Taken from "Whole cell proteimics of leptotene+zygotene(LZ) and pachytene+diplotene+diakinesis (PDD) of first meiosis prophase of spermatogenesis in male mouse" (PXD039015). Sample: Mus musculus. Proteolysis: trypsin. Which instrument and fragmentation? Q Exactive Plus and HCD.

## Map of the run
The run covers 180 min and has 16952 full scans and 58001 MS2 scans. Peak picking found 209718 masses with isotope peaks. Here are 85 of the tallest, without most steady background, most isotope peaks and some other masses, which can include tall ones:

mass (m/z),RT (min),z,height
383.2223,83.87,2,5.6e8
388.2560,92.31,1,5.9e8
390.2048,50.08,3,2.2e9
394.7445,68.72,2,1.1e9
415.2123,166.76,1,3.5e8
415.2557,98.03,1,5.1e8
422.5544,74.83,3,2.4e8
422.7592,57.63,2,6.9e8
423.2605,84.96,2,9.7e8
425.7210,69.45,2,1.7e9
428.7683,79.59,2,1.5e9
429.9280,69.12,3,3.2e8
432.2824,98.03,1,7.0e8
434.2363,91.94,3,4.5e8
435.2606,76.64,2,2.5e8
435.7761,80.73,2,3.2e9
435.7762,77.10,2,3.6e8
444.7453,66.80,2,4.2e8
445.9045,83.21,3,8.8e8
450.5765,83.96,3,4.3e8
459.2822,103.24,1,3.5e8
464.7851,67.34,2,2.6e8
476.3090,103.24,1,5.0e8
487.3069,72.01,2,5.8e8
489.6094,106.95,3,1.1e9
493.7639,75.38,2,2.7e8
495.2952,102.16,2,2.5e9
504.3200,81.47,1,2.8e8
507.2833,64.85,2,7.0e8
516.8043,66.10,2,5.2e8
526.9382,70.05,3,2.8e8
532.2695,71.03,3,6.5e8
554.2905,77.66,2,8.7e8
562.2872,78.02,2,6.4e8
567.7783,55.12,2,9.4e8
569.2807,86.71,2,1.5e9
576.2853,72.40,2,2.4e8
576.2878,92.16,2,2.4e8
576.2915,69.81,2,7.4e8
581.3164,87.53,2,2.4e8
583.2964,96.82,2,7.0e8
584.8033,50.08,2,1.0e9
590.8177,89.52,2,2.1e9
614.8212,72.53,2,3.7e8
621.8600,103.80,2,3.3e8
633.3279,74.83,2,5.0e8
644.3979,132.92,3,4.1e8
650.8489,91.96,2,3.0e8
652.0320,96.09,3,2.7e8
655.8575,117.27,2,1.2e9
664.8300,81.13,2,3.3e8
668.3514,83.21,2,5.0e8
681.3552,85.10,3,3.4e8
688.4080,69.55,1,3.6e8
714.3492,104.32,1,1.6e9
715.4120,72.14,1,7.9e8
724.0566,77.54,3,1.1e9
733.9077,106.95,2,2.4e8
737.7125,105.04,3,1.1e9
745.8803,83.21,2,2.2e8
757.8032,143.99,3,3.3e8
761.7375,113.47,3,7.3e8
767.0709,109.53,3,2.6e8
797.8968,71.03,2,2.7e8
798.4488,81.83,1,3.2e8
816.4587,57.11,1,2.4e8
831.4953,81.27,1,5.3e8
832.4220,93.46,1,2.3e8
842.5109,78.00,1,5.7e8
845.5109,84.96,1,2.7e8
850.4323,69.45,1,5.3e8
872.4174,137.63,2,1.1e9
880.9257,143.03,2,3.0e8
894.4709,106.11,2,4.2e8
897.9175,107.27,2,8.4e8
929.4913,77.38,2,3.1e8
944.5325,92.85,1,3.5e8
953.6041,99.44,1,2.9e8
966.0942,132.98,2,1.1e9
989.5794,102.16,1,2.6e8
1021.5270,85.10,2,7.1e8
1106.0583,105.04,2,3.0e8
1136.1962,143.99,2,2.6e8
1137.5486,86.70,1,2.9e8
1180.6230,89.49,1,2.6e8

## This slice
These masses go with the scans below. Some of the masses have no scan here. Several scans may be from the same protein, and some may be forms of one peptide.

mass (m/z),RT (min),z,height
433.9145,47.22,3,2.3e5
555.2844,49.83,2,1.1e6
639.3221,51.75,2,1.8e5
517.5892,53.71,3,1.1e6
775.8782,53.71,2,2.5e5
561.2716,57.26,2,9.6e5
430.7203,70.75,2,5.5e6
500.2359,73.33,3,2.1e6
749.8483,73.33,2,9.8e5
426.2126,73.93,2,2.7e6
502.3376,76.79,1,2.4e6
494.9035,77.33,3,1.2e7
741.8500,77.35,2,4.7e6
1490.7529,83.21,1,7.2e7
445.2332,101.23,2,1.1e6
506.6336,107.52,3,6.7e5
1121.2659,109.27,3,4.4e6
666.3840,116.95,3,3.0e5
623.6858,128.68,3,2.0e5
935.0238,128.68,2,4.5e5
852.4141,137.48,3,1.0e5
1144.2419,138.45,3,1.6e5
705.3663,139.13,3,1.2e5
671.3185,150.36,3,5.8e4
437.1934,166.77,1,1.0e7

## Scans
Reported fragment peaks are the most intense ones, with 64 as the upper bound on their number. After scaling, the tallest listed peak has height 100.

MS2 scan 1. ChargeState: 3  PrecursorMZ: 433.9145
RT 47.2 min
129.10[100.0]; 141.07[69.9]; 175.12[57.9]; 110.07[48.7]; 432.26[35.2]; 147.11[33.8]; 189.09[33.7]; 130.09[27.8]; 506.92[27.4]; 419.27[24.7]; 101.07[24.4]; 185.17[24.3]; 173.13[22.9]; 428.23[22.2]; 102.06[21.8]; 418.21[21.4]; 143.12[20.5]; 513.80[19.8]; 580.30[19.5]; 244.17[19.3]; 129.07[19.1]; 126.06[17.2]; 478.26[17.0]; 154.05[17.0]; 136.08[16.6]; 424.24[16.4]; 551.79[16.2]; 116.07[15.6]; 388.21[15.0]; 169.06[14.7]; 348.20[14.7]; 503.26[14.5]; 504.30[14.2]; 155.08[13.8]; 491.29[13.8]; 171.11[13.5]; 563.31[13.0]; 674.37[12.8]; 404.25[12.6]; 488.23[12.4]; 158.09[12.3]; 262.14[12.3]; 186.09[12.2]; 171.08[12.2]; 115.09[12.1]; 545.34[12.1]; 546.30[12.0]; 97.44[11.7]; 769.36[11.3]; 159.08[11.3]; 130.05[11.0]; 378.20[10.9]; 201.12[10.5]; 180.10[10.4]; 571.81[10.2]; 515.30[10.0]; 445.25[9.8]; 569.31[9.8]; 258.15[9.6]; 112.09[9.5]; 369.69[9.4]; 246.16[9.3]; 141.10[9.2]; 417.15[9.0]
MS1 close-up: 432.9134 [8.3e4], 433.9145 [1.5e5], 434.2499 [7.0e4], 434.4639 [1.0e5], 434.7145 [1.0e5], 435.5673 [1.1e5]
Assignment: RRQGQELSVAR
ID confidence: secure
Protein: UBX domain-containing protein 1 (Ubxn1, Q922Y1)
Ions assigned: y1 (175.12), y2 (246.16), y4 (432.26), y5 (545.34), b6(2+) (378.20), b8(2+) (478.26), b10(2+) (563.31), y1-17 (158.09), b6-17(2+) (369.69), precursor-17(3+) (428.23), immonium Q (101.07), immonium E (102.06), immonium R-17 (112.09)

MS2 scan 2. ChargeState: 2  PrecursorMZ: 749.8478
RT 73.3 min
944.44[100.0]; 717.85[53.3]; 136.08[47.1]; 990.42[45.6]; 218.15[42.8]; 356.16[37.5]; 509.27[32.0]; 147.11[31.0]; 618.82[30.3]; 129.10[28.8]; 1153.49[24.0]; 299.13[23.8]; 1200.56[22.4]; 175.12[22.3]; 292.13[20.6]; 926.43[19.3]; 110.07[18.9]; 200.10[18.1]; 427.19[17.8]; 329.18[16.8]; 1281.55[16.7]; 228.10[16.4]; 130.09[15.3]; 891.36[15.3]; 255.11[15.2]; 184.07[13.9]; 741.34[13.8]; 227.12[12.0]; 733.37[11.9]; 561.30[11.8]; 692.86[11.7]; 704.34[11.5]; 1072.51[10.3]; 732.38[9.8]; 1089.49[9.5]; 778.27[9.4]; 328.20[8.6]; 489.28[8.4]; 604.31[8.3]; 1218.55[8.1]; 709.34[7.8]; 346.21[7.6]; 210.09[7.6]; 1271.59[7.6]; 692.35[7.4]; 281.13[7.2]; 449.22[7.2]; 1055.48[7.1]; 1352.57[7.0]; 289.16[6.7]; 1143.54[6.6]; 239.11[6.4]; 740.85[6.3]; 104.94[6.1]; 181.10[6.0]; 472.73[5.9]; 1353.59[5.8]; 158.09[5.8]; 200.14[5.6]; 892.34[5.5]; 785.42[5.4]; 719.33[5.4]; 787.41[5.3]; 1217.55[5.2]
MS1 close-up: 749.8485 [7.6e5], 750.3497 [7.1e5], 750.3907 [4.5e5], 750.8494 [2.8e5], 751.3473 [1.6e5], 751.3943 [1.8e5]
Assignment: M[Oxidation]DDREDLVYQAK
ID confidence: secure
Protein: 14-3-3 protein epsilon (Ywhae, P62259)
Ions assigned: y1 (147.11), y2 (218.15), y3 (346.21), y4 (509.27), y9(2+) (561.30), y10(2+) (618.82), b6 (778.27), b7 (891.36), b8 (990.42), b9 (1153.49), b10 (1281.55), y1-18 (129.10), y1-17 (130.09), y2-18 (200.14), y3-18 (328.20), y3-17 (329.18), b8-64 (926.43), b9-64 (1089.49), b10-64 (1217.55), precursor-64(2+) (717.85), precursor-18(2+) (740.85), precursor-17(2+) (741.34), immonium Y (136.08)

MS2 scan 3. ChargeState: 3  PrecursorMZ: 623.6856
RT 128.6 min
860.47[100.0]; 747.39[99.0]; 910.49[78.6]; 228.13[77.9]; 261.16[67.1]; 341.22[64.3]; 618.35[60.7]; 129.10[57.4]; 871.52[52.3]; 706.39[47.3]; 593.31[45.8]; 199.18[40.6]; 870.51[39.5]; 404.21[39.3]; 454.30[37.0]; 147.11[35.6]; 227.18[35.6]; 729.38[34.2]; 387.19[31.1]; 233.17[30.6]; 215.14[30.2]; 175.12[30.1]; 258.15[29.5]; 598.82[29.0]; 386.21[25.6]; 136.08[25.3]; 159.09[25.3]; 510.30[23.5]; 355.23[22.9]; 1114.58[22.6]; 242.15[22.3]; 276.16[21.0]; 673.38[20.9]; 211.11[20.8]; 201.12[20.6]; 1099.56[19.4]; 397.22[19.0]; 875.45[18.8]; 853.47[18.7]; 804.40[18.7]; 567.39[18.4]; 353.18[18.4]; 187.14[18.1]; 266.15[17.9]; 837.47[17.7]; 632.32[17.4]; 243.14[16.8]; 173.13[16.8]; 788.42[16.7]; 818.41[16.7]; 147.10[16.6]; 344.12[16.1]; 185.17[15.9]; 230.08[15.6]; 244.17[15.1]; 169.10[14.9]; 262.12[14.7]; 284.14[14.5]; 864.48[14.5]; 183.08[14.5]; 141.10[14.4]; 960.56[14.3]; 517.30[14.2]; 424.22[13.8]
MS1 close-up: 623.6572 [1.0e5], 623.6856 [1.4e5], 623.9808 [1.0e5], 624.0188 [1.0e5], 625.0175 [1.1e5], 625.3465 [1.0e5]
Assignment: VQLLLNGGDVLETLQEK
ID confidence: secure
Protein: Glutamate--cysteine ligase catalytic subunit (Gclc, P97494)
Ions assigned: y1 (147.11), y2 (276.16), y3 (404.21), y4 (517.30), y5 (618.35), y6 (747.39), y7 (860.47), b2 (228.13), b3 (341.22), b4 (454.30), b5 (567.39), y1-18 (129.10), y2-18 (258.15), y3-18 (386.21), y3-17 (387.19), y6-18 (729.38), b2-17 (211.11), internal TL-28 (187.14), internal LL-28 (199.18), internal TL (215.14), internal LL (227.18), internal GGD (230.08), internal QL (242.15), internal LE (243.14), internal NGGD (344.12), internal QLL (355.23)

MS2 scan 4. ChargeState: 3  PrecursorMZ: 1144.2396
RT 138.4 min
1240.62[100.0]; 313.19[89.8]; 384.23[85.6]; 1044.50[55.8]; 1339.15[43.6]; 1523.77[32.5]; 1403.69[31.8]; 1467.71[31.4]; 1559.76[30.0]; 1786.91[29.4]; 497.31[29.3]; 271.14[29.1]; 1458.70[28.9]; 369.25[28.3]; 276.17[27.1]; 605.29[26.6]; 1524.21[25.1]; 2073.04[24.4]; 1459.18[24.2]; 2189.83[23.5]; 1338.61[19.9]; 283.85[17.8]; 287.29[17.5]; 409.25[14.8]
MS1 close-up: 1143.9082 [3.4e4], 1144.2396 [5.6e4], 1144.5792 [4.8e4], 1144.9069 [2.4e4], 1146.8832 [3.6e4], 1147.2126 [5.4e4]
Assignment: unidentified

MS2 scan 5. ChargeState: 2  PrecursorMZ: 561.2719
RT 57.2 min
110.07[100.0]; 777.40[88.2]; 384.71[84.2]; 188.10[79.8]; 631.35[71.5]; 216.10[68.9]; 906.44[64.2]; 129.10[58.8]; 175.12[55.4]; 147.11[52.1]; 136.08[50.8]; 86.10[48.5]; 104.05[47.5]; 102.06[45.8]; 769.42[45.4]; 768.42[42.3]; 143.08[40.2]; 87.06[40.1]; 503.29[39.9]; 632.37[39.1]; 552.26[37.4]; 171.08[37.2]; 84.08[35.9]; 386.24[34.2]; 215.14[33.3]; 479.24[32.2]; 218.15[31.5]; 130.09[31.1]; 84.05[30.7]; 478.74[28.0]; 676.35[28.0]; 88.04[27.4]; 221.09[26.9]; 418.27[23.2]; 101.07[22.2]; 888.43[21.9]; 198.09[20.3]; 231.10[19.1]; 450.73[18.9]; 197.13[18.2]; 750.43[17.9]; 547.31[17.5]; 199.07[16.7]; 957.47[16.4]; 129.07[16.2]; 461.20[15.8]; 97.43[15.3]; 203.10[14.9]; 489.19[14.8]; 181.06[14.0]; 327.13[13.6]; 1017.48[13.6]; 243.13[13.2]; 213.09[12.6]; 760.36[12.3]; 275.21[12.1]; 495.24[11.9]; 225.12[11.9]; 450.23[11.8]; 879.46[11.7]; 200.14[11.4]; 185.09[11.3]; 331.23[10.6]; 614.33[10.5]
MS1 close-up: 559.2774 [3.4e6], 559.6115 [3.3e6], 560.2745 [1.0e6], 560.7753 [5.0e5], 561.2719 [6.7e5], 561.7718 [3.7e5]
Assignment: NTETEESLAK
ID confidence: secure
Protein: Guanylate kinase (Guk1, Q64520)
Ions assigned: y1 (147.11), y2 (218.15), y3 (331.23), y4 (418.27), y5 (547.31), y6 (676.35), y7 (777.40), y8 (906.44), b2 (216.10), y1-18 (129.10), y1-17 (130.09), y2-18 (200.14), y8-18 (888.43), y9-18(2+) (495.24), b2-18 (198.09), b2-17 (199.07), b3-18 (327.13), a1 (87.06), a2 (188.10), precursor-18(2+) (552.26), immonium E-18 (84.05), immonium K-17 (84.08), immonium L/I (86.10), immonium E (102.06)

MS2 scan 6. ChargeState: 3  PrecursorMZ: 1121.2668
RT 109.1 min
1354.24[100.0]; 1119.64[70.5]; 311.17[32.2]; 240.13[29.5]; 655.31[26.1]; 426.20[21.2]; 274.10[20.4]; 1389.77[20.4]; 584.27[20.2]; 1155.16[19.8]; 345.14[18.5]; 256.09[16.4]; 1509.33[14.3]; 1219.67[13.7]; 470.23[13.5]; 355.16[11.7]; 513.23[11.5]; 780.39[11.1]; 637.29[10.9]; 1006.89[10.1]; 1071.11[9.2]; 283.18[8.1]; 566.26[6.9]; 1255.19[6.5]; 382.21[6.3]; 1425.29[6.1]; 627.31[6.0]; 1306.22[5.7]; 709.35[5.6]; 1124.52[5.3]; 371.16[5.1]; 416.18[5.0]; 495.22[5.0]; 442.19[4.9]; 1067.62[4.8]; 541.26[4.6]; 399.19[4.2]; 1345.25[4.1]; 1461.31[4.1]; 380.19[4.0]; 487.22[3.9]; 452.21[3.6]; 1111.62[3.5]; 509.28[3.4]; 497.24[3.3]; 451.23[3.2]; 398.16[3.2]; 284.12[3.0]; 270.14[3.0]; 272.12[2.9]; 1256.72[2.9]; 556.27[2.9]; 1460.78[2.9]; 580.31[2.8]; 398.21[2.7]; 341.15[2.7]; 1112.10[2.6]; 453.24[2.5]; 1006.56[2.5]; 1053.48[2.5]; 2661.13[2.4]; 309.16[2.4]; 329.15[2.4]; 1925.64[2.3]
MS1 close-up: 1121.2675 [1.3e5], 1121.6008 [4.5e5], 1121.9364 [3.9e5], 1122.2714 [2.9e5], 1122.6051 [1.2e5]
Assignment: unassigned

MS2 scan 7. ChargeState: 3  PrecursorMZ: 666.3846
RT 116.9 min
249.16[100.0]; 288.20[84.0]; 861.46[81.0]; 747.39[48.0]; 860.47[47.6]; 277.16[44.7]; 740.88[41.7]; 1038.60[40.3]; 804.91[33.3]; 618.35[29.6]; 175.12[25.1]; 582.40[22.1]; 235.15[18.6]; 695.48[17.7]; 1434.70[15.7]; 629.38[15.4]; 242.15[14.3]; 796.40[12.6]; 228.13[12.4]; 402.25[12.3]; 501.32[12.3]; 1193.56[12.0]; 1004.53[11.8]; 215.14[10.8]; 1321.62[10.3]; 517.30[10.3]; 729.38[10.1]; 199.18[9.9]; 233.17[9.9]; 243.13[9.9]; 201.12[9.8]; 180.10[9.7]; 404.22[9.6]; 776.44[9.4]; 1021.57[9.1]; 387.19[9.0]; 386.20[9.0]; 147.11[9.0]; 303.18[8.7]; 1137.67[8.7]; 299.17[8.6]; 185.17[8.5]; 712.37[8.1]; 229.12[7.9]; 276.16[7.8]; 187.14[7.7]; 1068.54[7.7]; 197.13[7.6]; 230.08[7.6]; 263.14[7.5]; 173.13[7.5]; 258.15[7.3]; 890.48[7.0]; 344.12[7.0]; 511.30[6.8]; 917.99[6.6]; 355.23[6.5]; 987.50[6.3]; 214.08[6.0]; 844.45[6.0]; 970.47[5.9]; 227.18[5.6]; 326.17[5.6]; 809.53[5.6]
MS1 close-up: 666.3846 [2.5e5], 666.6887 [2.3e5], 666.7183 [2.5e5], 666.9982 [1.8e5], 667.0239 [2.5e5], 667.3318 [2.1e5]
Relative to scan 3, the neutral mass is about 128.10 Da heavier. Shared peaks include scan 3's y1, y2, y3, y4, y5, y6 and y7. Moved by the same mass: that scan's b4 to 582.40 (b5 here), b5 to 695.48 (b6 here).
Assignment: KVQLLLNGGDVLETLQEK
ID confidence: secure
Protein: Glutamate--cysteine ligase catalytic subunit (Gclc, P97494)
Ions assigned: y1 (147.11), y2 (276.16), y3 (404.22), y4 (517.30), y5 (618.35), y6 (747.39), y7 (860.47), b5 (582.40), b6 (695.48), b7 (809.53), b10 (1038.60), b11 (1137.67), y2-18 (258.15), y3-18 (386.20), y3-17 (387.19), y6-18 (729.38), b10-17 (1021.57), internal GGD (230.08), internal NGGD (344.12), internal QLL (355.23)

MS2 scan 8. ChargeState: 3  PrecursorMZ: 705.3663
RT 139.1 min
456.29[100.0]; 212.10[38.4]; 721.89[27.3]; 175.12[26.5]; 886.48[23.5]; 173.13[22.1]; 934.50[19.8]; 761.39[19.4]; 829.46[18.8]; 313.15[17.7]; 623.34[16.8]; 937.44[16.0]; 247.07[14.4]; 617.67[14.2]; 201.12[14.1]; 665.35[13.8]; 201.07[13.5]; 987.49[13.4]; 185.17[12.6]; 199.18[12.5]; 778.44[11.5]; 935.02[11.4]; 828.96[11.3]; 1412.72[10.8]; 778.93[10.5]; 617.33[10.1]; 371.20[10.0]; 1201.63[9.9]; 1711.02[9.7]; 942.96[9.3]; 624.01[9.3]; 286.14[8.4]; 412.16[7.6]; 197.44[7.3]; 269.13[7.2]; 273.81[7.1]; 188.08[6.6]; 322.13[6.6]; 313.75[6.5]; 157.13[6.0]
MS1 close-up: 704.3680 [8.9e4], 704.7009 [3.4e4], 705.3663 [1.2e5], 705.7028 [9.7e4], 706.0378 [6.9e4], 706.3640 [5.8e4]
Assignment: MDPNTIIEALRGTMDPALR
ID confidence: probable
Protein: Importin-7 (Ipo7, Q9EPL8)
Ions assigned: y1 (175.12), y4 (456.29), y12(2+) (665.35), y13(2+) (721.89), y14(2+) (778.44), y15(2+) (828.96), y17(2+) (934.50), y17(3+) (623.34), b2 (247.07), b13 (1412.72), internal PNT (313.15), y15(2+) isotope (829.46)

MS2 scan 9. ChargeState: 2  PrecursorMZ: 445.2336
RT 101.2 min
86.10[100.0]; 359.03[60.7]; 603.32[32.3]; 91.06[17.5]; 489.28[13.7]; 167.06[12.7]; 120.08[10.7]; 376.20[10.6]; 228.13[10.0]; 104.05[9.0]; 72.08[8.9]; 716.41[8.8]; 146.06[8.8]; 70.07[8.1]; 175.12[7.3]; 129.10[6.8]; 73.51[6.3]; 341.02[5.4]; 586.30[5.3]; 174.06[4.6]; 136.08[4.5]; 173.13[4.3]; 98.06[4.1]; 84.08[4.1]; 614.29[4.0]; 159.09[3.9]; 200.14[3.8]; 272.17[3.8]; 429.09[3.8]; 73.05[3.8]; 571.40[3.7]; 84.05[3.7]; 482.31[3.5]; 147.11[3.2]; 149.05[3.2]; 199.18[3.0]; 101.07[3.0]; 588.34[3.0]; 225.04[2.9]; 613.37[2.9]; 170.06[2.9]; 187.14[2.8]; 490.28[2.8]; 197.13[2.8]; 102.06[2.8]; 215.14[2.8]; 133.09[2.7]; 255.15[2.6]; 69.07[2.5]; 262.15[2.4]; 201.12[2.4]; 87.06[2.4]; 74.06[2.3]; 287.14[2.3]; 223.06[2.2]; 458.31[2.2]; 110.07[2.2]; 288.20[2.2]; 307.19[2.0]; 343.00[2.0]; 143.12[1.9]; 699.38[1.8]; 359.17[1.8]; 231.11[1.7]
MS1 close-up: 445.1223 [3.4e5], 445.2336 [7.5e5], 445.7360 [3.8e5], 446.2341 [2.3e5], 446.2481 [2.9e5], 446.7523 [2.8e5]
Assignment: [Acetyl]-MAGVGAVSR
ID confidence: probable
Protein: Succinate dehydrogenase [ubiquinone] flavoprotein subunit, mitochondrial (Sdha, Q8K2B3)
Ions assigned: y1 (175.12), y2 (262.15), y5 (489.28), y8 (716.41), b1 (174.06), y8-17 (699.38), a1 (146.06), immonium V (72.08), immonium M (104.05)

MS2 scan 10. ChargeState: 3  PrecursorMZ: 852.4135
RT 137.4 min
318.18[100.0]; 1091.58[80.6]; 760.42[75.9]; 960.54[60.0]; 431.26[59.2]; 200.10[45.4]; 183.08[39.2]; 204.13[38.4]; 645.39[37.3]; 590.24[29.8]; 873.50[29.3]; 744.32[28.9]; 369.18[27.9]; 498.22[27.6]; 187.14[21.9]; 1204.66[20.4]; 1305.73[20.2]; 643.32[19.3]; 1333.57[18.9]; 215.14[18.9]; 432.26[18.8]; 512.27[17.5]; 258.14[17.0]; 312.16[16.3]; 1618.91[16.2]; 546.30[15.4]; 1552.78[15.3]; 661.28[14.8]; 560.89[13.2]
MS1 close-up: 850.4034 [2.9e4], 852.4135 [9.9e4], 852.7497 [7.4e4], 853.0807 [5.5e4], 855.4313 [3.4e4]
Assignment: AQSSSEPAAEEYTLMSIDTIINGK
ID confidence: secure
Protein: Glutamate--cysteine ligase catalytic subunit (Gclc, P97494)
Ions assigned: y2 (204.13), y3 (318.18), y4 (431.26), y6 (645.39), y7 (760.42), y8 (873.50), y9 (960.54), y10 (1091.58), y10(2+) (546.30), y11 (1204.66), b2 (200.10), b6 (590.24), b2-17 (183.08), b13-18 (1333.57), internal TL-28 (187.14), internal TL (215.14), internal EPAA (369.18), internal PAAEE (498.22), internal PAAEEY (661.28)

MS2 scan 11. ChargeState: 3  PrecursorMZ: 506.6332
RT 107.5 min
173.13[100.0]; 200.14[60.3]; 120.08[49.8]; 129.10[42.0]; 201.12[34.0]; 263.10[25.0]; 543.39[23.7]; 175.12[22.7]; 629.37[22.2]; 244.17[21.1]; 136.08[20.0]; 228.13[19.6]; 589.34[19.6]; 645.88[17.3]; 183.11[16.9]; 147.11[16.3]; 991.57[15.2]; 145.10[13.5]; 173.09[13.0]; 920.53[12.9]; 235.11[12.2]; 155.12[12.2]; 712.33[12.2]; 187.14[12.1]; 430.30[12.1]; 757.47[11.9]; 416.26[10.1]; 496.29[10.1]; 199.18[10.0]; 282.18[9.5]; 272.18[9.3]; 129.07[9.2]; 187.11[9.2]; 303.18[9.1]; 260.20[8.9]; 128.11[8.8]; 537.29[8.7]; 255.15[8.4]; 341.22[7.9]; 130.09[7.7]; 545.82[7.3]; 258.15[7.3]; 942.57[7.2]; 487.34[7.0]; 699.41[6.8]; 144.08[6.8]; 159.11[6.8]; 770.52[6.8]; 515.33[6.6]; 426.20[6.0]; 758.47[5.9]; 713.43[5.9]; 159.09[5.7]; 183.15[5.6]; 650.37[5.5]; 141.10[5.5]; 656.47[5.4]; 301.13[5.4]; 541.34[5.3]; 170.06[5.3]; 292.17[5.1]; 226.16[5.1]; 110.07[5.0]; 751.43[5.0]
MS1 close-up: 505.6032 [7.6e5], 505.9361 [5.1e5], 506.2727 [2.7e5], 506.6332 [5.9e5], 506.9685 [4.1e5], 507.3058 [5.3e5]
Assignment: NLLSVAYKNVIGAR
ID confidence: secure
Protein: 14-3-3 protein epsilon (Ywhae, P62259)
Ions assigned: y1 (175.12), y3 (303.18), y5 (515.33), y6 (629.37), y7 (757.47), y8 (920.53), y9 (991.57), y9(2+) (496.29), y10(2+) (545.82), y11(2+) (589.34), y12(2+) (645.88), b2 (228.13), b3 (341.22), a2 (200.14), internal SVA (258.15), immonium Y (136.08)
Likely co-fragmented peptide: AGDNILAVLK, 2+, precursor 507.30. Ions: b2 (129.07), y1 (147.11), y2 (260.20), y4 (430.30), y5 (543.39), y7 (770.52), y9 (942.57)

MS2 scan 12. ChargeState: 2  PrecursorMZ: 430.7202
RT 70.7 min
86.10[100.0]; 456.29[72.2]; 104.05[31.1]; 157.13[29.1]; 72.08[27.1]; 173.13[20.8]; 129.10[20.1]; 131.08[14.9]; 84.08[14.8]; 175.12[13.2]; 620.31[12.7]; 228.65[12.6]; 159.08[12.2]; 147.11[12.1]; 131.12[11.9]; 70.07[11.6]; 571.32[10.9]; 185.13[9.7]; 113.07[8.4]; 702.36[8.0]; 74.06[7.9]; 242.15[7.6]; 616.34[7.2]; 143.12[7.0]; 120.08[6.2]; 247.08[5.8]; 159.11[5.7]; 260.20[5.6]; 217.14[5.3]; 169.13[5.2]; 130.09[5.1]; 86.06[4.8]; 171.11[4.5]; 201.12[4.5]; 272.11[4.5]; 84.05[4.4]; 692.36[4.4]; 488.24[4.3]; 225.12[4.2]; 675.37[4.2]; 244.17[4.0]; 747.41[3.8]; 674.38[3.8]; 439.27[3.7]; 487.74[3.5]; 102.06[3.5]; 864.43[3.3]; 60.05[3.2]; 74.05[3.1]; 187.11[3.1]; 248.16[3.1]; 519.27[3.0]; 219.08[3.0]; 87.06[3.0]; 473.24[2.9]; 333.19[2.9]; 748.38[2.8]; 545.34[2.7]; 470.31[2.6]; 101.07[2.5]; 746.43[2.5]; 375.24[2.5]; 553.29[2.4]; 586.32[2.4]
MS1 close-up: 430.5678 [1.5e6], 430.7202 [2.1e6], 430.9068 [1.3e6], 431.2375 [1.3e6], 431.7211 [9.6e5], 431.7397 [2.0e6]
Assignment: GTMDPALR
ID confidence: secure
Protein: Importin-7 (Ipo7, Q9EPL8)
Ions assigned: y1 (175.12), y4 (456.29), y4(2+) (228.65), y5 (571.32), y6 (702.36), b2 (159.08), y4-17 (439.27), b3-18 (272.11), a2 (131.08), internal AL-28 (157.13), internal AL (185.13), internal MD-28 (219.08), internal MD (247.08), immonium P (70.07), immonium T (74.06), immonium L/I (86.10), immonium M (104.05)

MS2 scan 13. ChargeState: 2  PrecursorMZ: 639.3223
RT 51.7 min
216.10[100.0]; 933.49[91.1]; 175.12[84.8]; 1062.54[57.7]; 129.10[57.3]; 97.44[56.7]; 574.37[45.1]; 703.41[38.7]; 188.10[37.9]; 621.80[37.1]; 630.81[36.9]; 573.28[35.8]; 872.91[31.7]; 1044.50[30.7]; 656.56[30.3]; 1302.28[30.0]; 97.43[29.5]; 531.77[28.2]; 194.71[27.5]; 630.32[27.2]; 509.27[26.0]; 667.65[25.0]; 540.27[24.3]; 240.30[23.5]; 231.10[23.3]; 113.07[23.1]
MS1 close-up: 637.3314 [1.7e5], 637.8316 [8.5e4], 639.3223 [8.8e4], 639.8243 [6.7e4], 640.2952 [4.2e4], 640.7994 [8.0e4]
Against scan 5, the neutral mass is about 156.10 Da heavier. Shared peaks include scan 5's b2. Shifted by that mass: that scan's y4 to 574.37 (y5 here), y5 to 703.41 (y6 here), y7 to 933.49 (y8 here), y8 to 1062.54 (y9 here).
Assignment: NTETEESLAKR
ID confidence: secure
Protein: Guanylate kinase (Guk1, Q64520)
Ions assigned: y1 (175.12), y5 (574.37), y6 (703.41), y8 (933.49), y9 (1062.54), y9(2+) (531.77), b2 (216.10), y10-18(2+) (573.28), a2 (188.10), precursor-18(2+) (630.32), precursor-17(2+) (630.81), internal TE (231.10)

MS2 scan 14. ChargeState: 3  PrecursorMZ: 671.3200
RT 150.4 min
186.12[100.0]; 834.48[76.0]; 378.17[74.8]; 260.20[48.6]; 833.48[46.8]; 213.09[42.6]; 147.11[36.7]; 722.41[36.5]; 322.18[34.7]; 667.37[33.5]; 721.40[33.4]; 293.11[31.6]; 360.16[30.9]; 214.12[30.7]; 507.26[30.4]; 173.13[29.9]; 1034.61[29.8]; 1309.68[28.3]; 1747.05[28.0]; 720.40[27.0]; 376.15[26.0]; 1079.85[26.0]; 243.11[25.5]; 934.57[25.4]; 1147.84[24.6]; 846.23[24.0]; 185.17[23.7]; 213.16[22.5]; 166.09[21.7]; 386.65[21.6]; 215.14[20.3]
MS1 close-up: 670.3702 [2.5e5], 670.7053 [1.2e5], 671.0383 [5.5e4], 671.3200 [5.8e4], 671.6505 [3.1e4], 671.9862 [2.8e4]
Assignment: none found

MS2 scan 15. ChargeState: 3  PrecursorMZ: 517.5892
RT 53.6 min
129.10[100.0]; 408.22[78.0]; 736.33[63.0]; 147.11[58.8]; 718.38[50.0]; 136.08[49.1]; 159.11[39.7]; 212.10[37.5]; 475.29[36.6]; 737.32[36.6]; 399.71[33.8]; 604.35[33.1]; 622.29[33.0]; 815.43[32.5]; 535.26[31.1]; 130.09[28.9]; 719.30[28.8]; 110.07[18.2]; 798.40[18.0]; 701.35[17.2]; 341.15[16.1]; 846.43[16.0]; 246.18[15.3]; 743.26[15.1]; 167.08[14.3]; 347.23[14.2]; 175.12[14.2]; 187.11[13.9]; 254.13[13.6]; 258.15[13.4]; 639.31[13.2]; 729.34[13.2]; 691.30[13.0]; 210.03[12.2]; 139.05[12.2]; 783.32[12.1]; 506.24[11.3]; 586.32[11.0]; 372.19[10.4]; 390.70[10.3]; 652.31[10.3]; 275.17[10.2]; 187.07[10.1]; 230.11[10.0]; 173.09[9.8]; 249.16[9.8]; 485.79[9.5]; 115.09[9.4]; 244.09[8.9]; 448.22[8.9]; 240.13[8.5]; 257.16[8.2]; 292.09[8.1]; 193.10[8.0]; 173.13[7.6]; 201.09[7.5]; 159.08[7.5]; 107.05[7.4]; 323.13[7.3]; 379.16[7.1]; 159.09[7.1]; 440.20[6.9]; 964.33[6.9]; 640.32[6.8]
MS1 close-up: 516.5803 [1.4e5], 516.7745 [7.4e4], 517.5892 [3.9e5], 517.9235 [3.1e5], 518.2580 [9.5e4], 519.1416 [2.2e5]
Assignment: KGEGYSNPNEGATVK
ID confidence: secure
Protein: Peptidyl-prolyl cis-trans isomerase FKBP5 (Fkbp5, Q64378)
Ions assigned: y1 (147.11), y2 (246.18), y3 (347.23), y5 (475.29), y7 (718.38), y8 (815.43), y8(2+) (408.22), b4 (372.19), b5 (535.26), b6 (622.29), b7 (736.33), y1-18 (129.10), y1-17 (130.09), y6-18 (586.32), y7-17 (701.35), y8-17 (798.40), y8-17(2+) (399.71), b7-17 (719.30), internal GE-28 (159.08), internal AT (173.09), internal GE (187.07), internal NP (212.10), internal GAT (230.11), internal NE (244.09), internal PNE-18 (323.13), internal PNE (341.15), immonium Y (136.08)

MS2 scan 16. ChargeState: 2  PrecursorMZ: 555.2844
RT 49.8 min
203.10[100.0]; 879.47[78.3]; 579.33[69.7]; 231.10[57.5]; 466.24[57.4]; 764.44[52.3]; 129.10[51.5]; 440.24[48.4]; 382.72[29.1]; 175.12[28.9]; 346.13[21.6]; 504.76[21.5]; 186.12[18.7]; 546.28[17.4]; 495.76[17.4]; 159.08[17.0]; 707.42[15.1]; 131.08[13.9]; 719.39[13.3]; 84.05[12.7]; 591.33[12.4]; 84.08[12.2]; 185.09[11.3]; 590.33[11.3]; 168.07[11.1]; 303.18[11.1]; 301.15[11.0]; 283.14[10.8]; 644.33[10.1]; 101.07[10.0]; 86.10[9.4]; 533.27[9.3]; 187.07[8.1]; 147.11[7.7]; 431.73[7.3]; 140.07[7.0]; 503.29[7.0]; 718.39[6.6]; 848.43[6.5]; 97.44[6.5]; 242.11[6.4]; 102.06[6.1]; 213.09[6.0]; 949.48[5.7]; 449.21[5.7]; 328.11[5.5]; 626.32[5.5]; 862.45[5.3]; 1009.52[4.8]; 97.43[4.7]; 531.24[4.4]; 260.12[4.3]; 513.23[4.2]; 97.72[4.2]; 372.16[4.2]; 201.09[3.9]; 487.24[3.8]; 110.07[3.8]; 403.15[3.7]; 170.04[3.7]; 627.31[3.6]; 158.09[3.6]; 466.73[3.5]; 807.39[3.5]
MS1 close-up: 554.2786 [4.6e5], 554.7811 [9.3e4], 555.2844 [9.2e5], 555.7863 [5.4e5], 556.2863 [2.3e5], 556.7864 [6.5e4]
Assignment: TEDGKIYQR
ID confidence: secure
Protein: Succinate dehydrogenase [ubiquinone] flavoprotein subunit, mitochondrial (Sdha, Q8K2B3)
Ions assigned: y1 (175.12), y2 (303.18), y3 (466.24), y4 (579.33), y5 (707.42), y6 (764.44), y6(2+) (382.72), y7 (879.47), y7(2+) (440.24), y8(2+) (504.76), b2 (231.10), b3 (346.13), b4 (403.15), b5 (531.24), b6 (644.33), b7 (807.39), y1-17 (158.09), y3-17 (449.21), y7-17 (862.45), y7-17(2+) (431.73), y8-18(2+) (495.76), b2-18 (213.09), b3-18 (328.11), b5-18 (513.23), b6-18 (626.32), a2 (203.10), precursor-18(2+) (546.28), internal GK (186.12), internal DGK (301.15), immonium E-18 (84.05), immonium K-17 (84.08), immonium L/I (86.10), immonium Q (101.07), immonium E (102.06)
Likely co-fragmented peptide: SATEQSGTGIR, 2+, precursor 553.78. Ions: b2 (159.08), b3 (260.12), y5 (503.29), y6 (590.33), y7 (718.39)

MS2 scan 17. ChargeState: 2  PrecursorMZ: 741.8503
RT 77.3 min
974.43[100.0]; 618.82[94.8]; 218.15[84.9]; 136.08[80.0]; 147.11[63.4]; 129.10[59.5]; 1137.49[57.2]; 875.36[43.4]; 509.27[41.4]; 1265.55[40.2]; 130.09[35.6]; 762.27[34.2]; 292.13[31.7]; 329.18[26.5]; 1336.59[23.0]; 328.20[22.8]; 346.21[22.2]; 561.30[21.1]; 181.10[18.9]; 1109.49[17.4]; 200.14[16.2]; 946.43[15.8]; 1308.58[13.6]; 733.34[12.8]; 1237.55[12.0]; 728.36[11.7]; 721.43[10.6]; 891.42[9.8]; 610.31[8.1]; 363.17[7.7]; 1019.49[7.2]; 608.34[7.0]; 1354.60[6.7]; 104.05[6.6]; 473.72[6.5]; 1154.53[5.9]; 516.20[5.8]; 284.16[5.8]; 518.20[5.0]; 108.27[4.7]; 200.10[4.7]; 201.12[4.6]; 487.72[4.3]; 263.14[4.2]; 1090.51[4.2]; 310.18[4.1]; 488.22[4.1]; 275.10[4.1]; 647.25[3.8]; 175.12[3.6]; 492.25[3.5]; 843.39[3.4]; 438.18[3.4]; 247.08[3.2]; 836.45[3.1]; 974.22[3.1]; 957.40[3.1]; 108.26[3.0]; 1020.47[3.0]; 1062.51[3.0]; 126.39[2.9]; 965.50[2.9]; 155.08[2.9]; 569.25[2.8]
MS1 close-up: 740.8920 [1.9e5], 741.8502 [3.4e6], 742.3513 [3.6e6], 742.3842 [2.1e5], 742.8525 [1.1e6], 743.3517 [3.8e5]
Against scan 2, the neutral mass is about 16.00 Da lighter. Recurring here: scan 2's y1, y2, y3, y4, y9(2+) and y10(2+). Moved by the same mass: that scan's b6 to 762.27, b7 to 875.36, b8 to 974.43, b9 to 1137.49, b10 to 1265.55.
Assignment: MDDREDLVYQAK
ID confidence: secure
Protein: 14-3-3 protein epsilon (Ywhae, P62259)
Ions assigned: y1 (147.11), y2 (218.15), y3 (346.21), y4 (509.27), y5 (608.34), y6 (721.43), y7 (836.45), y8 (965.50), y9(2+) (561.30), y10(2+) (618.82), b2 (247.08), b4 (518.20), b5 (647.25), b6 (762.27), b7 (875.36), b7(2+) (438.18), b8 (974.43), b8(2+) (487.72), b9 (1137.49), b9(2+) (569.25), b10 (1265.55), b11 (1336.59), y1-18 (129.10), y1-17 (130.09), y2-18 (200.14), y2-17 (201.12), y3-18 (328.20), y3-17 (329.18), y4-17 (492.25), y10-17(2+) (610.31), b8-17 (957.40), a8 (946.43), a9 (1109.49), a10 (1237.55), precursor-17(2+) (733.34), internal QA (200.10), internal VY (263.14), internal YQ (292.13), internal YQA (363.17), internal DDRE (516.20), immonium M (104.05), immonium Y (136.08)

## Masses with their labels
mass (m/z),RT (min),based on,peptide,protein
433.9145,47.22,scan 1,RRQGQELSVAR,Ubxn1
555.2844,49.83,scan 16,TEDGKIYQR,Sdha
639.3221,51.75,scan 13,NTETEESLAKR,Guk1
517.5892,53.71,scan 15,KGEGYSNPNEGATVK,Fkbp5
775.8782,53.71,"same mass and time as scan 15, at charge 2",KGEGYSNPNEGATVK,Fkbp5
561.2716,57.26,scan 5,NTETEESLAK,Guk1
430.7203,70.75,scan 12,GTMDPALR,Ipo7
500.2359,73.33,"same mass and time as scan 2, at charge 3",M[Oxidation]DDREDLVYQAK,Ywhae
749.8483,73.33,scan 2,M[Oxidation]DDREDLVYQAK,Ywhae
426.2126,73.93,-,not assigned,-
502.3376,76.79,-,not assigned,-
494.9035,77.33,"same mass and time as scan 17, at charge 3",MDDREDLVYQAK,Ywhae
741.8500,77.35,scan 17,MDDREDLVYQAK,Ywhae
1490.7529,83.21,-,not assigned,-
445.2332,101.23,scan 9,[Acetyl]-MAGVGAVSR,Sdha
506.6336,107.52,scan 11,NLLSVAYKNVIGAR,Ywhae
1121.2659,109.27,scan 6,not assigned,-
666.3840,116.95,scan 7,KVQLLLNGGDVLETLQEK,Gclc
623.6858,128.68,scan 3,VQLLLNGGDVLETLQEK,Gclc
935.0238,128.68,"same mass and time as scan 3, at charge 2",VQLLLNGGDVLETLQEK,Gclc
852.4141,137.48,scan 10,AQSSSEPAAEEYTLMSIDTIINGK,Gclc
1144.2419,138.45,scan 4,not assigned,-
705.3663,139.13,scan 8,MDPNTIIEALRGTMDPALR,Ipo7
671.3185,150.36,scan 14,not assigned,-
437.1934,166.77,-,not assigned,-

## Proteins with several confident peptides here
- Scans 2, 11 and 17: 2 peptides of 14-3-3 protein epsilon (Ywhae, P62259). These scans cover residues 1-12 and 43-56 of its 255 residues.
- Scans 3, 7 and 10: 3 peptides of Glutamate--cysteine ligase catalytic subunit (Gclc, P97494). These scans cover residues 64-81 and 504-527 of its 637 residues.
- Scans 5 and 13: 2 peptides of Guanylate kinase (Guk1, Q64520). These scans cover residues 138-148 of its 198 residues.
- Scans 8 and 12: 2 peptides of Importin-7 (Ipo7, Q9EPL8). These scans cover residues 1-19 of its 1038 residues.
- Scans 9 and 16: 2 peptides of Succinate dehydrogenase [ubiquinone] flavoprotein subunit, mitochondrial (Sdha, Q8K2B3). These scans cover residues 1-9 and 163-171 of its 664 residues.